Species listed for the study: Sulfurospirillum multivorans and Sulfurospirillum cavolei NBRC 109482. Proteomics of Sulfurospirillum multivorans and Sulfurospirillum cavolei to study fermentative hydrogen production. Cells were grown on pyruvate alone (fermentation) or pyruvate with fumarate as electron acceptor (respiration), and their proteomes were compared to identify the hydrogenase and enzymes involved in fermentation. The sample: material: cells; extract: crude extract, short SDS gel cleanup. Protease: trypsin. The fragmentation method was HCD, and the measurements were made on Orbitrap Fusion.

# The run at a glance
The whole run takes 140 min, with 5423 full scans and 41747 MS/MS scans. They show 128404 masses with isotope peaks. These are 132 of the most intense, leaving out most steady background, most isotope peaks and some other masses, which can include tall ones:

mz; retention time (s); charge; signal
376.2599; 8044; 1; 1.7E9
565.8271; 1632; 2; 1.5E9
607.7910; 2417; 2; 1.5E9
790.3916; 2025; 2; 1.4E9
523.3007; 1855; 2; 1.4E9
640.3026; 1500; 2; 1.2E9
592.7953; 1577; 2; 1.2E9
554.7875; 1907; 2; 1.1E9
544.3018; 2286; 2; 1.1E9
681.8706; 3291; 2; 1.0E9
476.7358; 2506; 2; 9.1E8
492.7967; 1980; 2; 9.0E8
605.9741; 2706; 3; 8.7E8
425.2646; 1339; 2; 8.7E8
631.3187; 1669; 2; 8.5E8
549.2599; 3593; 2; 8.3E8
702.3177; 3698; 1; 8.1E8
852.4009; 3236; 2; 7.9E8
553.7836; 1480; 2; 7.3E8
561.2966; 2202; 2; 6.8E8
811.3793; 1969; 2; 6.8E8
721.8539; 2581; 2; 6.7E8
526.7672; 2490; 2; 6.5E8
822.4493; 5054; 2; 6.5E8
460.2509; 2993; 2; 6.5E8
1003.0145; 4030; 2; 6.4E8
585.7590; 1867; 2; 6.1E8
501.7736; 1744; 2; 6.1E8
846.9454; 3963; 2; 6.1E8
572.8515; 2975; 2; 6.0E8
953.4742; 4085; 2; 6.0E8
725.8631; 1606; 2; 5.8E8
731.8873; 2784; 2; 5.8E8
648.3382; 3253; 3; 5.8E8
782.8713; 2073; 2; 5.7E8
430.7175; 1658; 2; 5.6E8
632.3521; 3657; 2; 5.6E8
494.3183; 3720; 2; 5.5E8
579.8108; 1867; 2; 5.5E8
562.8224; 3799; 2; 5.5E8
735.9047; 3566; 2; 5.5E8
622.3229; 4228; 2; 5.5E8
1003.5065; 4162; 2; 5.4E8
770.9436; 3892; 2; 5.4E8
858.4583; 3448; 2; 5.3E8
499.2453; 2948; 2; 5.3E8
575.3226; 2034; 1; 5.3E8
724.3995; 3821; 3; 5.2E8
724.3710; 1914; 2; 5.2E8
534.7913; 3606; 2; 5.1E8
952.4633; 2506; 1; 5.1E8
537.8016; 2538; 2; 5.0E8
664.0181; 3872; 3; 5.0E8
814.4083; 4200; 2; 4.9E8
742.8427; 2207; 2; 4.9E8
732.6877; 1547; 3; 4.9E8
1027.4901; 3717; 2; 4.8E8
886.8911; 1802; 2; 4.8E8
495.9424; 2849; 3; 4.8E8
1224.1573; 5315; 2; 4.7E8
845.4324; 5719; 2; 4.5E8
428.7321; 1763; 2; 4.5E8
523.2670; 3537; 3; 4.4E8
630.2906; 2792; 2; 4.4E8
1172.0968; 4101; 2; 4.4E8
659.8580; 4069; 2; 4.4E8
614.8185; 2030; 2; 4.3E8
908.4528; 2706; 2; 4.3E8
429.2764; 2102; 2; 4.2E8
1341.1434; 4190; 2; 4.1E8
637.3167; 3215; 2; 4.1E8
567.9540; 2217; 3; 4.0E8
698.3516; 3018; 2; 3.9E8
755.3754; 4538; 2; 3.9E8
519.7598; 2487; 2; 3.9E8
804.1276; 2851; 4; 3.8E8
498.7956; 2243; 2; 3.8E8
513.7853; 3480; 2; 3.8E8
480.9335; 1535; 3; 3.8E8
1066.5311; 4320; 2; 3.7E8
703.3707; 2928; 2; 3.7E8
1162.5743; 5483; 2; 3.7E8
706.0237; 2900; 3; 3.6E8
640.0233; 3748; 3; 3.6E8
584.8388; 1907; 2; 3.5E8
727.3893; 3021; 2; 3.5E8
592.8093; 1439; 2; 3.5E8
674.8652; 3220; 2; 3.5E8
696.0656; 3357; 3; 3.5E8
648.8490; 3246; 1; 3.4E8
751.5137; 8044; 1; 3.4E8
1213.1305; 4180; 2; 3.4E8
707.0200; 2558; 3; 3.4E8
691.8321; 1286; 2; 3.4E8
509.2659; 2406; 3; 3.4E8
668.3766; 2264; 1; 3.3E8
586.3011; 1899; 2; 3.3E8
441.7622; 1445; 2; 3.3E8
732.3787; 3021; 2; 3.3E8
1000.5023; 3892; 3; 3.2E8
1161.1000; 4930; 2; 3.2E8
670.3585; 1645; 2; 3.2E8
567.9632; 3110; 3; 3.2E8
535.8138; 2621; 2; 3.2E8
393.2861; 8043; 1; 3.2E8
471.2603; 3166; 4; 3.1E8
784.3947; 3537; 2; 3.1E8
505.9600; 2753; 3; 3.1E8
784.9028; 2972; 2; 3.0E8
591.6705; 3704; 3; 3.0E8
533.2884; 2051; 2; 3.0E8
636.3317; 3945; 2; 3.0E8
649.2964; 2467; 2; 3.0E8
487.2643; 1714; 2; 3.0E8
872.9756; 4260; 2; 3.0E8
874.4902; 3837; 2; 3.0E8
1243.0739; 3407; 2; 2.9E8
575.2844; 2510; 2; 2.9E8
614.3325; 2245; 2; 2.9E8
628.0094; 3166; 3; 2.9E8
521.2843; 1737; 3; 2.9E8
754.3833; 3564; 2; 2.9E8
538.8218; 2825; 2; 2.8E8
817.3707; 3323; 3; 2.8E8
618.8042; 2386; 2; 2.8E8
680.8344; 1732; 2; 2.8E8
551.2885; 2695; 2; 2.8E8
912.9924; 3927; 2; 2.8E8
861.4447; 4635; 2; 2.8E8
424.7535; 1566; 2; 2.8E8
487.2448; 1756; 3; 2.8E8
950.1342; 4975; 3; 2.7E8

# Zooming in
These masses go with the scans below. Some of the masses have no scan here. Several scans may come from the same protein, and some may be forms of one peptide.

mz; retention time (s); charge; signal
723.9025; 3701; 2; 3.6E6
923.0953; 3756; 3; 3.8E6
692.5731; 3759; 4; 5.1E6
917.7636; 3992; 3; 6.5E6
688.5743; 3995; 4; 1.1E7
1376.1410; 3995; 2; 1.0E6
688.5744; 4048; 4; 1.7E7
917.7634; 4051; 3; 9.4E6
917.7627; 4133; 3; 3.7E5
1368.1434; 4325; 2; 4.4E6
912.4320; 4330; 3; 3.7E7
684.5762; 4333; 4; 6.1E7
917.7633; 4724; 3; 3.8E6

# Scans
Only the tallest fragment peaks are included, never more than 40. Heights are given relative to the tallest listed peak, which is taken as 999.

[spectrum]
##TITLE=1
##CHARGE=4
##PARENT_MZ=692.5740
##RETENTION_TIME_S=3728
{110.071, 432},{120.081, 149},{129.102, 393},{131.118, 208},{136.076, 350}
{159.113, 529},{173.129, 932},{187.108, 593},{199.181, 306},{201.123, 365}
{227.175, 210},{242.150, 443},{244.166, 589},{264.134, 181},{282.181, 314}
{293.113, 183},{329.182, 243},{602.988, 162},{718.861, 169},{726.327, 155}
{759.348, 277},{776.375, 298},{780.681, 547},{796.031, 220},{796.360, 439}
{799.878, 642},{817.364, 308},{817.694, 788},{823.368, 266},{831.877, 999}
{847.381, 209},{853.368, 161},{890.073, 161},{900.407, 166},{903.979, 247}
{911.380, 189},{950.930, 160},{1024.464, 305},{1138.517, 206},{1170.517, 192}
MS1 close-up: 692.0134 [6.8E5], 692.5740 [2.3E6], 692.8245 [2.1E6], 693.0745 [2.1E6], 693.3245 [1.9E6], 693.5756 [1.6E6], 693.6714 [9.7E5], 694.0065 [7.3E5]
Fragment assignments:
ion	m/z
y2 +PK	244.166
y7	911.380
y8 +L	1024.464
y13 2+	831.877
y14 2+ +H	900.407
y15 2+ +T	950.930
y17 3+ +EF	726.327
y18 2+ +Y	1170.517
y18 3+	780.681
y19 3+ +Q	823.368
y21 3+ +SI	890.073
b2 +VS	187.108
y1-H2O	129.102
y7-CH4SO	847.381
y13-CH4SO 2+	799.878
y18-CH4SO 2+	1138.517
b3-H2O	282.181
a2	159.113
internal-SI-CO	173.129
internal-SI	201.123
internal-IQ	242.150
internal-YE	293.113
internal-SIQ	329.182
immonium H	110.071
immonium F	120.081
immonium Y	136.076
Best candidate: VSIQYEFTHPFEQHLMNM[Oxidation]QM[Oxidation]PK (40%); or VSIQYEFTHPFEQHLM[Oxidation]NM[Oxidation]QMPK (30%); or VSIQYEFTHPFEQHLM[Oxidation]NMQM[Oxidation]PK (30%)
Same sequence; the site is what is uncertain.
Protein: Periplasmic component of nickel/cobalt ECF transporter, NikK (SMUL_1631, A0AA86AMC1)

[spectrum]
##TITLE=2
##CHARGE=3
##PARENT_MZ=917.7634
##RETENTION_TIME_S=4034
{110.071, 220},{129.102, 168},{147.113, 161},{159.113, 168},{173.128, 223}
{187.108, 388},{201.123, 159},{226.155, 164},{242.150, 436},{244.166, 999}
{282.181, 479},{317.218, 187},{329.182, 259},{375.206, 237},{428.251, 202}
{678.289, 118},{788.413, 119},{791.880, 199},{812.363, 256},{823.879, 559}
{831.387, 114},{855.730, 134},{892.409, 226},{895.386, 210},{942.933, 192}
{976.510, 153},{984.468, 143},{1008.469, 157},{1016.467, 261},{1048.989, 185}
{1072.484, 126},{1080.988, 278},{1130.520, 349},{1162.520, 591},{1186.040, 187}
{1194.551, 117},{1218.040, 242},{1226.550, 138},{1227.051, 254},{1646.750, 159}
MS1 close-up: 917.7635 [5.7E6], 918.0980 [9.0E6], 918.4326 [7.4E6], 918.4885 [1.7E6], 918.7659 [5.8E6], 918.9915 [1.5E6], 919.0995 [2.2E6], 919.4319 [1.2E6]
Fragment assignments:
ion	m/z
y1 +K	147.113
y2 +P	244.166
y3 +M	375.206
y7	895.386
y8 +L	1008.469
y13	1646.750
y13 2+	823.879
y14 2+ +H	892.409
y15 2+ +T	942.933
y16 2+ +F	1016.467
y17 2+ +E	1080.988
y18 2+ +Y	1162.520
y19 2+ +Q	1226.550
y20 3+ +I	855.730
b2 +VS	187.108
b4 +IQ	428.251
y1-H2O	129.102
y2-H2O	226.155
y7-CH4SO	831.387
y13-CH4SO 2+	791.880
y16-CH4SO 2+	984.468
y17-CH4SO 2+	1048.989
y17-NH3 2+	1072.484
y18-CH4SO 2+	1130.520
y19-CH4SO 2+	1194.551
y19-NH3 2+	1218.040
b3-H2O	282.181
a2	159.113
internal-SI-CO	173.128
internal-SI	201.123
internal-IQ	242.150
internal-SIQ	329.182
immonium H	110.071
y19 2+ isotope	1227.051
Best candidate: VSIQYEFTHPFEQHLMNM[Oxidation]QMPK (55%); or VSIQYEFTHPFEQHLM[Oxidation]NMQMPK (40%)
Same sequence; the site is what is uncertain.
Protein: Periplasmic component of nickel/cobalt ECF transporter, NikK (SMUL_1631, A0AA86AMC1)

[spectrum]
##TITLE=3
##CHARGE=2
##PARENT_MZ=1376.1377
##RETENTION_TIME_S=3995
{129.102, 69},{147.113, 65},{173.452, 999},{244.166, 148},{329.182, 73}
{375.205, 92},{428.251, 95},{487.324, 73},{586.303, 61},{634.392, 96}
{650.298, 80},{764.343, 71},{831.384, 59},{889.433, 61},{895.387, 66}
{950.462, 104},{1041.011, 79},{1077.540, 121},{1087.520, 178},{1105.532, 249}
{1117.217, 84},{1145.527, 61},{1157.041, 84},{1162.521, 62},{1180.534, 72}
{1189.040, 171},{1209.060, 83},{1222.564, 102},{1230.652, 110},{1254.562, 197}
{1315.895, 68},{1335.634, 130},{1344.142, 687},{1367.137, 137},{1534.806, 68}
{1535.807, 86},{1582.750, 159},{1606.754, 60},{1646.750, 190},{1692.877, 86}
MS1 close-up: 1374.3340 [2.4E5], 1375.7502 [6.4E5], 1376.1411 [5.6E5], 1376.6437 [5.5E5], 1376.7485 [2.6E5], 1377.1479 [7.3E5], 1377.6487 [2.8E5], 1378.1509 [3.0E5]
Fragment assignments:
ion	m/z
y1 +K	147.113
y2 +P	244.166
y3 +M	375.205
y5 +M[Oxidation]Q	650.298
y6 +N	764.343
y7 +M	895.387
y9 +HL	1145.527
y13	1646.750
y18 2+	1162.521
b4	428.251
b9	1105.532
b13	1606.754
b19 2+	1189.040
b20 2+ +M	1254.562
y1-H2O	129.102
y5-CH4SO	586.303
y7-CH4SO	831.384
y13-CH4SO	1582.750
b8-H2O	950.462
b9-H2O	1087.520
b19-NH3 2+	1180.534
a9	1077.540
precursor-CH4SO 2+	1344.142
precursor-H2O 2+	1367.137
internal-SIQ	329.182
Best candidate: VSIQYEFTHPFEQHLMNM[Oxidation]QMPK (90%)
Protein: Periplasmic component of nickel/cobalt ECF transporter, NikK (SMUL_1631, A0AA86AMC1)

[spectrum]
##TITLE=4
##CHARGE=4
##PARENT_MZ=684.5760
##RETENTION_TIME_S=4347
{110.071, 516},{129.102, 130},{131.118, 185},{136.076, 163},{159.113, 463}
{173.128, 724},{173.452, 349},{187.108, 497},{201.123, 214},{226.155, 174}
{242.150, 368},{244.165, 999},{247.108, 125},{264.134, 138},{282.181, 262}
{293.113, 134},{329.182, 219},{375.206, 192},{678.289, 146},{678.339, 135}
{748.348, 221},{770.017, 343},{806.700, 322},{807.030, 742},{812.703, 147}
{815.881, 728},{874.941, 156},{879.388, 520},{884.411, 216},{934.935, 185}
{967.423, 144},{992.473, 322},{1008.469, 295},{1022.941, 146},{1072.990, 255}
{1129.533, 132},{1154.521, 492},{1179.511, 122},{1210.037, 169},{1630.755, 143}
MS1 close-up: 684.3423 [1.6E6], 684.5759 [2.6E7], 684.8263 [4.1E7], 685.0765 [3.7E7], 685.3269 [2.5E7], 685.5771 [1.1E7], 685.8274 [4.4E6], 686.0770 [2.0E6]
Compared with scan 3, this peptide measures about 15.99 Da lighter. Shared peaks include that scan's y2 and y3. Moved by the same mass, divided by the ion's charge: that scan's y6 to 748.348, y7 to 879.388, y9 to 1129.533, y13 to 1630.755, y18 2+ to 1154.521.
Fragment assignments:
ion	m/z
y2 +PK	244.165
y3 +M	375.206
y6 +NMQ	748.348
y7 +M	879.388
y8 +L	992.473
y9 +H	1129.533
y13	1630.755
y13 2+	815.881
y14 2+ +H	884.411
y15 2+ +T	934.935
y16 2+ +F	1008.469
y17 2+ +E	1072.990
y18 2+ +Y	1154.521
y18 3+	770.017
y19 3+ +Q	812.703
b2 +VS	187.108
y1-H2O	129.102
y2-H2O	226.155
y19-NH3 2+	1210.037
b3-H2O	282.181
a2	159.113
internal-SI-CO	173.128
internal-SI	201.123
internal-IQ	242.150
internal-YE	293.113
internal-SIQ	329.182
immonium H	110.071
immonium Y	136.076
Best candidate: VSIQYEFTHPFEQHLMNMQMPK (99%)
Protein: Periplasmic component of nickel/cobalt ECF transporter, NikK (SMUL_1631, A0AA86AMC1)

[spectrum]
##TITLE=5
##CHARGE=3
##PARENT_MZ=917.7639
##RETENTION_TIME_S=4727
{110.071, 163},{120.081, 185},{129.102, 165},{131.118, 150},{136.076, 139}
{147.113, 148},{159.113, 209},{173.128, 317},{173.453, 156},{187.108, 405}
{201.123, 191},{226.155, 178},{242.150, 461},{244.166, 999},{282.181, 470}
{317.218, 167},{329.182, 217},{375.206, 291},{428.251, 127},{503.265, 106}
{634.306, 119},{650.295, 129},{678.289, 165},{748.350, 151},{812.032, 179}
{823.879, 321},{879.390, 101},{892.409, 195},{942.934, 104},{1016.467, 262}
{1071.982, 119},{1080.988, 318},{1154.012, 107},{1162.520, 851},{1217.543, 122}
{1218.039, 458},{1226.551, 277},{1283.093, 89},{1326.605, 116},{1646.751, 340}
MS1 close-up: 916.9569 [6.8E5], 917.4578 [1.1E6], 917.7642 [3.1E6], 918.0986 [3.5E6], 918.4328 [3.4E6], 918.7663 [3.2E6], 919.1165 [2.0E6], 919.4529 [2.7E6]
Same neutral mass as scan 3, in a different charge state, but 12 min later. A modification may sit on another residue here, which would move the fragments between the two sites. Recurring here: scan 3's b4, y1, y2, y3, y13 and y18 2+.
Fragment assignments:
ion	m/z
y1 +K	147.113
y2 +P	244.166
y3 +M	375.206
y4 +Q	503.265
y5 +M	634.306
y6 +N	748.350
y13	1646.751
y13 2+	823.879
y14 2+ +H	892.409
y15 2+ +T	942.934
y16 2+ +F	1016.467
y17 2+ +E	1080.988
y18 2+ +Y	1162.520
y19 2+ +Q	1226.551
y20 2+ +I	1283.093
y21 2+ +S	1326.605
b2 +VS	187.108
b4 +IQ	428.251
y1-H2O	129.102
y2-H2O	226.155
y17-H2O 2+	1071.982
y18-NH3 2+	1154.012
y19-H2O 2+	1217.543
y19-NH3 2+	1218.039
b3-H2O	282.181
a2	159.113
internal-SI-CO	173.128
internal-SI	201.123
internal-IQ	242.150
internal-SIQ	329.182
immonium H	110.071
immonium F	120.081
immonium Y	136.076
Best candidate: VSIQYEFTHPFEQHLM[Oxidation]NMQMPK (95%)
Protein: Periplasmic component of nickel/cobalt ECF transporter, NikK (SMUL_1631, A0AA86AMC1)

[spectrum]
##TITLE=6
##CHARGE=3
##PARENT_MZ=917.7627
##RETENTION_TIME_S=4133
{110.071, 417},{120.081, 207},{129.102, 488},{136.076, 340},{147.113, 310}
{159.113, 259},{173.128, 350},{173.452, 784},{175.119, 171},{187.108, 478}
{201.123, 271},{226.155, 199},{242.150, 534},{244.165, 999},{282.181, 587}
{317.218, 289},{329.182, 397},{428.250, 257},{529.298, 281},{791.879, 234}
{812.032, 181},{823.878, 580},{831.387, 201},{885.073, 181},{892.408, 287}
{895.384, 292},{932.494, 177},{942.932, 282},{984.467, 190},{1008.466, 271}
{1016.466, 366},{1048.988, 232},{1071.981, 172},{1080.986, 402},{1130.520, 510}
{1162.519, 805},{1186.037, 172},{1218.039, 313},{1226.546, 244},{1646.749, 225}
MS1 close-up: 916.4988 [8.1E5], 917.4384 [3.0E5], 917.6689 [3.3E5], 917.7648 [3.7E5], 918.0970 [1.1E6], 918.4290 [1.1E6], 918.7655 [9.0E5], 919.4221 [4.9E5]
The same precursor as scan 5, but 10 min earlier. A modification may sit on another residue here, which would move the fragments between the two sites. Recurring here: scan 5's y13, y13 2+, y14 2+, y15 2+, y16 2+, y17 2+, y18 2+ and y19 2+.
Fragment assignments:
ion	m/z
y1 +K	147.113
y2 +P	244.165
y7	895.384
y8 +L	1008.466
y13	1646.749
y13 2+	823.878
y14 2+ +H	892.408
y15 2+ +T	942.932
y16 2+ +F	1016.466
y17 2+ +E	1080.986
y18 2+ +Y	1162.519
y19 2+ +Q	1226.546
b2 +VS	187.108
b4 +IQ	428.250
y1-H2O	129.102
y2-H2O	226.155
y7-CH4SO	831.387
y13-CH4SO 2+	791.879
y16-CH4SO 2+	984.467
y17-CH4SO 2+	1048.988
y17-H2O 2+	1071.981
y18-CH4SO 2+	1130.520
y19-NH3 2+	1218.039
b3-H2O	282.181
a2	159.113
internal-SI-CO	173.128
internal-SI	201.123
internal-IQ	242.150
internal-SIQ	329.182
immonium H	110.071
immonium F	120.081
immonium Y	136.076
Best candidate: VSIQYEFTHPFEQHLMNM[Oxidation]QMPK (60%); or VSIQYEFTHPFEQHLM[Oxidation]NMQMPK (25%); or VSIQYEFTHPFEQHLMNMQM[Oxidation]PK (15%)
Same sequence; the site is what is uncertain.
Protein: Periplasmic component of nickel/cobalt ECF transporter, NikK (SMUL_1631, A0AA86AMC1)

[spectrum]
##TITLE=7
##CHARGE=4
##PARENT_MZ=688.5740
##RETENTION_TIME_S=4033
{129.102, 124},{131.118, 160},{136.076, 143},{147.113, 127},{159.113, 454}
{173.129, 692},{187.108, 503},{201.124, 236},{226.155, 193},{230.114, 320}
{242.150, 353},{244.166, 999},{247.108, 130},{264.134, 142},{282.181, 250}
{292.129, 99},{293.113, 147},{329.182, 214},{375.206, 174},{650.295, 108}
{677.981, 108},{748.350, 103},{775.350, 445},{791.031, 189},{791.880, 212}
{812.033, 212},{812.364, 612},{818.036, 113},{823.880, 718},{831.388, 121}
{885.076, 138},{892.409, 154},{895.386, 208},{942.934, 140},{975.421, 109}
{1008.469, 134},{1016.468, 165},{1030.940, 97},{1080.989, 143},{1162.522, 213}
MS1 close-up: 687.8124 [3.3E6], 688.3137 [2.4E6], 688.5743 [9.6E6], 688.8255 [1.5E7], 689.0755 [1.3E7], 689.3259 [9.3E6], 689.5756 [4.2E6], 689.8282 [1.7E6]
The same neutral mass as scan 5, in a different charge state, but 12 min earlier. The peaks in common include scan 5's y3, y6, y13 2+, y14 2+, y15 2+, y16 2+, y17 2+ and y18 2+.
Fragment assignments:
ion	m/z
y1 +K	147.113
y2 +P	244.166
y3 +M	375.206
y6 +NMQ	748.350
y7 +M[Oxidation]	895.386
y8 +L	1008.469
y12 2+	775.350
y13 2+ +P	823.880
y14 2+ +H	892.409
y15 2+ +T	942.934
y16 2+ +F	1016.468
y16 3+	677.981
y17 2+ +E	1080.989
y18 2+ +Y	1162.522
y19 3+ +Q	818.036
b2 +VS	187.108
y1-H2O	129.102
y2-H2O	226.155
y7-CH4SO	831.388
y13-CH4SO 2+	791.880
b3-H2O	282.181
a2	159.113
internal-SI-CO	173.129
internal-SI	201.124
internal-IQ	242.150
internal-QY-CO	264.134
internal-QY	292.129
internal-YE	293.113
internal-SIQ	329.182
immonium Y	136.076
Best candidate: VSIQYEFTHPFEQHLM[Oxidation]NMQMPK (80%); or VSIQYEFTHPFEQHLMNM[Oxidation]QMPK (20%)
Same sequence; the site is what is uncertain.
Protein: Periplasmic component of nickel/cobalt ECF transporter, NikK (SMUL_1631, A0AA86AMC1)

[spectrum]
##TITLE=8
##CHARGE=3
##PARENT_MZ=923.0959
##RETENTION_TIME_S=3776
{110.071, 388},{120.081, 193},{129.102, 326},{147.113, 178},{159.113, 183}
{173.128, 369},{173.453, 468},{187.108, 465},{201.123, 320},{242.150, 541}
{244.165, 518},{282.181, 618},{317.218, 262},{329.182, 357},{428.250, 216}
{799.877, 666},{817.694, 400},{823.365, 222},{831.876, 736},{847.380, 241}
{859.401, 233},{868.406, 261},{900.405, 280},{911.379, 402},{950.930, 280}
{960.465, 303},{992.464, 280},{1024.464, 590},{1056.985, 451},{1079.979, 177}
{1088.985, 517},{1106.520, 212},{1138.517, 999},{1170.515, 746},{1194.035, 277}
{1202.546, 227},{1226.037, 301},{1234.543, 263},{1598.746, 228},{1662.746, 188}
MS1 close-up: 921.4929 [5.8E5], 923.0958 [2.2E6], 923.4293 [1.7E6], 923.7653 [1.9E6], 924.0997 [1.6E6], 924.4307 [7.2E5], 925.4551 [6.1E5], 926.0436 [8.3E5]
Relative to scan 5, the neutral mass is about 16.00 Da heavier. Shared peaks include that scan's b2, b4, y1 and y2. Moved by the same mass, divided by the ion's charge: scan 5's y13 to 1662.746, y13 2+ to 831.876, y14 2+ to 900.405, y15 2+ to 950.930, y17 2+ to 1088.985.
Fragment assignments:
ion	m/z
y1 +K	147.113
y2 +P	244.165
y7	911.379
y8 +L	1024.464
y13	1662.746
y13 2+	831.876
y14 2+ +H	900.405
y15 2+ +T	950.930
y17 2+ +EF	1088.985
y18 2+ +Y	1170.515
y19 2+ +Q	1234.543
b2 +VS	187.108
b4 +IQ	428.250
y1-H2O	129.102
y7-CH4SO	847.380
y8-CH4SO	960.465
y13-CH4SO	1598.746
y13-CH4SO 2+	799.877
y13-NH3 2+	823.365
y14-CH4SO 2+	868.406
y17-CH4SO 2+	1056.985
y17-H2O 2+	1079.979
y18-CH4SO 2+	1138.517
y19-CH4SO 2+	1202.546
y19-NH3 2+	1226.037
b3-H2O	282.181
a2	159.113
internal-SI-CO	173.128
internal-SI	201.123
internal-IQ	242.150
internal-SIQ	329.182
immonium H	110.071
immonium F	120.081
Best candidate: VSIQYEFTHPFEQHLMNM[Oxidation]QM[Oxidation]PK (60%); or VSIQYEFTHPFEQHLM[Oxidation]NM[Oxidation]QMPK (25%); or VSIQYEFTHPFEQHLM[Oxidation]NMQM[Oxidation]PK (15%)
Same sequence; the site is what is uncertain.
Protein: Periplasmic component of nickel/cobalt ECF transporter, NikK (SMUL_1631, A0AA86AMC1)

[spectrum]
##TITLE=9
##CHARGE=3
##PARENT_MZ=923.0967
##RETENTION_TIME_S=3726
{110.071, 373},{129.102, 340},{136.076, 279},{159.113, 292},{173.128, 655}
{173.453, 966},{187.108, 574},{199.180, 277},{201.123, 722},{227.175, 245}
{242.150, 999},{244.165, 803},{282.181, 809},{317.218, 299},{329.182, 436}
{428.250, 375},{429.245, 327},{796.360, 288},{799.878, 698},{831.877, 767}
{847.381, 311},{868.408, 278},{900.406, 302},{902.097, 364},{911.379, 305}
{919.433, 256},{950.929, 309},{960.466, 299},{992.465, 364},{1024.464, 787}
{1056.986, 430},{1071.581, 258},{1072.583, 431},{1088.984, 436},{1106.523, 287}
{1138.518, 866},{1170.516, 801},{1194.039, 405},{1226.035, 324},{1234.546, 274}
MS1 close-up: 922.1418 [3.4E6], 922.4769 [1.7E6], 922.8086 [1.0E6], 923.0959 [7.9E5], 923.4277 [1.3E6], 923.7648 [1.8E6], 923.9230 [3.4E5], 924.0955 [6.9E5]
Fragment assignments:
ion	m/z
y2 +PK	244.165
y7	911.379
y8 +L	1024.464
y13 2+	831.877
y14 2+ +H	900.406
y15 2+ +T	950.929
y17 2+ +EF	1088.984
y18 2+ +Y	1170.516
y19 2+ +Q	1234.546
b2 +VS	187.108
b4 +IQ	428.250
y1-H2O	129.102
y7-CH4SO	847.381
y8-CH4SO	960.466
y13-CH4SO 2+	799.878
y14-CH4SO 2+	868.408
y17-CH4SO 2+	1056.986
y18-CH4SO 2+	1138.518
y19-NH3 2+	1226.035
b3-H2O	282.181
a2	159.113
internal-SI-CO	173.128
internal-SI	201.123
internal-IQ	242.150
internal-SIQ	329.182
immonium H	110.071
immonium Y	136.076
Best candidate: VSIQYEFTHPFEQHLMNM[Oxidation]QM[Oxidation]PK (45%); or VSIQYEFTHPFEQHLM[Oxidation]NM[Oxidation]QMPK (25%); or VSIQYEFTHPFEQHLM[Oxidation]NMQM[Oxidation]PK (20%)
Same sequence; the site is what is uncertain.
Protein: Periplasmic component of nickel/cobalt ECF transporter, NikK (SMUL_1631, A0AA86AMC1)

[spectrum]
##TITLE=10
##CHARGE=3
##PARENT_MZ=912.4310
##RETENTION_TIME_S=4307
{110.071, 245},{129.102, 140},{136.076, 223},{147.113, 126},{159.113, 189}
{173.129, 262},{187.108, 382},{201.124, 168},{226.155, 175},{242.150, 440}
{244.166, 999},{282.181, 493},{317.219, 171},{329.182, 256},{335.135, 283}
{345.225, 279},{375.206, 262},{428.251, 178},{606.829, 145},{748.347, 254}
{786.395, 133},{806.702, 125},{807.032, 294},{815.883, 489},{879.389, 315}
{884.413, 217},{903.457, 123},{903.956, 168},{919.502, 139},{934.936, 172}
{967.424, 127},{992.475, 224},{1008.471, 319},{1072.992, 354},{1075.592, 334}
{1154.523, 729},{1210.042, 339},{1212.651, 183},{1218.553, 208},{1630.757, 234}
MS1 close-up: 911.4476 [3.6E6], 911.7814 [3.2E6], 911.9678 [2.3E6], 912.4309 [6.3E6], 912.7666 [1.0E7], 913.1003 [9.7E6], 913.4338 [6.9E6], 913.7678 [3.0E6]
Same neutral mass as scan 4, in a different charge state. The peaks in common include scan 4's y8, y13, y13 2+, y14 2+, y15 2+, y16 2+, y17 2+ and y18 2+.
Fragment assignments:
ion	m/z
y1 +K	147.113
y2 +P	244.166
y3 +M	375.206
y6 +NMQ	748.347
y7 +M	879.389
y8 +L	992.475
y13	1630.757
y13 2+	815.883
y14 2+ +H	884.413
y15 2+ +T	934.936
y16 2+ +F	1008.471
y17 2+ +E	1072.992
y18 2+ +Y	1154.523
y19 2+ +Q	1218.553
b2 +VS	187.108
b4 +IQ	428.251
y1-H2O	129.102
y2-H2O	226.155
y19-NH3 2+	1210.042
b3-H2O	282.181
a2	159.113
internal-SI-CO	173.129
internal-SI	201.124
internal-IQ	242.150
internal-SIQ	329.182
immonium H	110.071
immonium Y	136.076
Best candidate: VSIQYEFTHPFEQHLMNMQMPK (99%)
Protein: Periplasmic component of nickel/cobalt ECF transporter, NikK (SMUL_1631, A0AA86AMC1)

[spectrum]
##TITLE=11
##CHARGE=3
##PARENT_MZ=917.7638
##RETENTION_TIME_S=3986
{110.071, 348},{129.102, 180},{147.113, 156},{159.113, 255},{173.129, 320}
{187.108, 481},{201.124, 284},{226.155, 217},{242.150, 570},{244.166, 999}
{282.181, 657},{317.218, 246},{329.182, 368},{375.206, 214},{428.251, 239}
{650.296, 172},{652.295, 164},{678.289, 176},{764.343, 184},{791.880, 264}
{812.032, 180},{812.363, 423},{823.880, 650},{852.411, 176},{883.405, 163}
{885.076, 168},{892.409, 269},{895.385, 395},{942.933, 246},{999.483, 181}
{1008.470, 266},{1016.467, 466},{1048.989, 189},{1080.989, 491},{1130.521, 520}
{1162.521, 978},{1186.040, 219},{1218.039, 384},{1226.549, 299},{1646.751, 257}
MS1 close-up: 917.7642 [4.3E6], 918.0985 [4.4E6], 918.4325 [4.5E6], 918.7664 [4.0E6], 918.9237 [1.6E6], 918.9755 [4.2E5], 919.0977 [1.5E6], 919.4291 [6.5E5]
Same precursor as scan 5, but 12 min earlier. A modification may sit on another residue here, which would move the fragments between the two sites. Recurring here: scan 5's y13, y13 2+, y14 2+, y15 2+, y16 2+, y17 2+, y18 2+ and y19 2+.
Fragment assignments:
ion	m/z
y1 +K	147.113
y2 +P	244.166
y3 +M	375.206
y5 +M[Oxidation]Q	650.296
y6 +N	764.343
y7 +M	895.385
y8 +L	1008.470
y13	1646.751
y13 2+	823.880
y14 2+ +H	892.409
y15 2+ +T	942.933
y16 2+ +F	1016.467
y17 2+ +E	1080.989
y18 2+ +Y	1162.521
y19 2+ +Q	1226.549
b2 +VS	187.108
b4 +IQ	428.251
y1-H2O	129.102
y2-H2O	226.155
y13-CH4SO 2+	791.880
y14-H2O 2+	883.405
y17-CH4SO 2+	1048.989
y18-CH4SO 2+	1130.521
y19-NH3 2+	1218.039
b3-H2O	282.181
a2	159.113
internal-SI-CO	173.129
internal-SI	201.124
internal-IQ	242.150
internal-SIQ	329.182
immonium H	110.071
Best candidate: VSIQYEFTHPFEQHLMNM[Oxidation]QMPK (95%)
Protein: Periplasmic component of nickel/cobalt ECF transporter, NikK (SMUL_1631, A0AA86AMC1)

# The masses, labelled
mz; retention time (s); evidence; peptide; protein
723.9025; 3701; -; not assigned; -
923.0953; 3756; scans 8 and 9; VSIQYEFTHPFEQHLMNM[Oxidation]QM[Oxidation]PK (site uncertain); Periplasmic component of nickel/cobalt ECF transporter, NikK (A0AA86AMC1)
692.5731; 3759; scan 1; VSIQYEFTHPFEQHLMNM[Oxidation]QM[Oxidation]PK (site uncertain); Periplasmic component of nickel/cobalt ECF transporter, NikK (A0AA86AMC1)
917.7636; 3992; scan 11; VSIQYEFTHPFEQHLMNM[Oxidation]QMPK; Periplasmic component of nickel/cobalt ECF transporter, NikK (A0AA86AMC1)
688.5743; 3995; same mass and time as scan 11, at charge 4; VSIQYEFTHPFEQHLMNM[Oxidation]QMPK; Periplasmic component of nickel/cobalt ECF transporter, NikK (A0AA86AMC1)
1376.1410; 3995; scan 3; VSIQYEFTHPFEQHLMNM[Oxidation]QMPK; Periplasmic component of nickel/cobalt ECF transporter, NikK (A0AA86AMC1)
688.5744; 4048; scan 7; VSIQYEFTHPFEQHLM[Oxidation]NMQMPK (site uncertain); Periplasmic component of nickel/cobalt ECF transporter, NikK (A0AA86AMC1)
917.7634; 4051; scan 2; VSIQYEFTHPFEQHLMNM[Oxidation]QMPK (site uncertain); Periplasmic component of nickel/cobalt ECF transporter, NikK (A0AA86AMC1)
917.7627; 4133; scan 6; VSIQYEFTHPFEQHLMNM[Oxidation]QMPK (site uncertain); Periplasmic component of nickel/cobalt ECF transporter, NikK (A0AA86AMC1)
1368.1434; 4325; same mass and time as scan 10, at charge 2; VSIQYEFTHPFEQHLMNMQMPK; Periplasmic component of nickel/cobalt ECF transporter, NikK (A0AA86AMC1)
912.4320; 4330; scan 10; VSIQYEFTHPFEQHLMNMQMPK; Periplasmic component of nickel/cobalt ECF transporter, NikK (A0AA86AMC1)
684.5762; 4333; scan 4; VSIQYEFTHPFEQHLMNMQMPK; Periplasmic component of nickel/cobalt ECF transporter, NikK (A0AA86AMC1)
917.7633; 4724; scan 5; VSIQYEFTHPFEQHLM[Oxidation]NMQMPK; Periplasmic component of nickel/cobalt ECF transporter, NikK (A0AA86AMC1)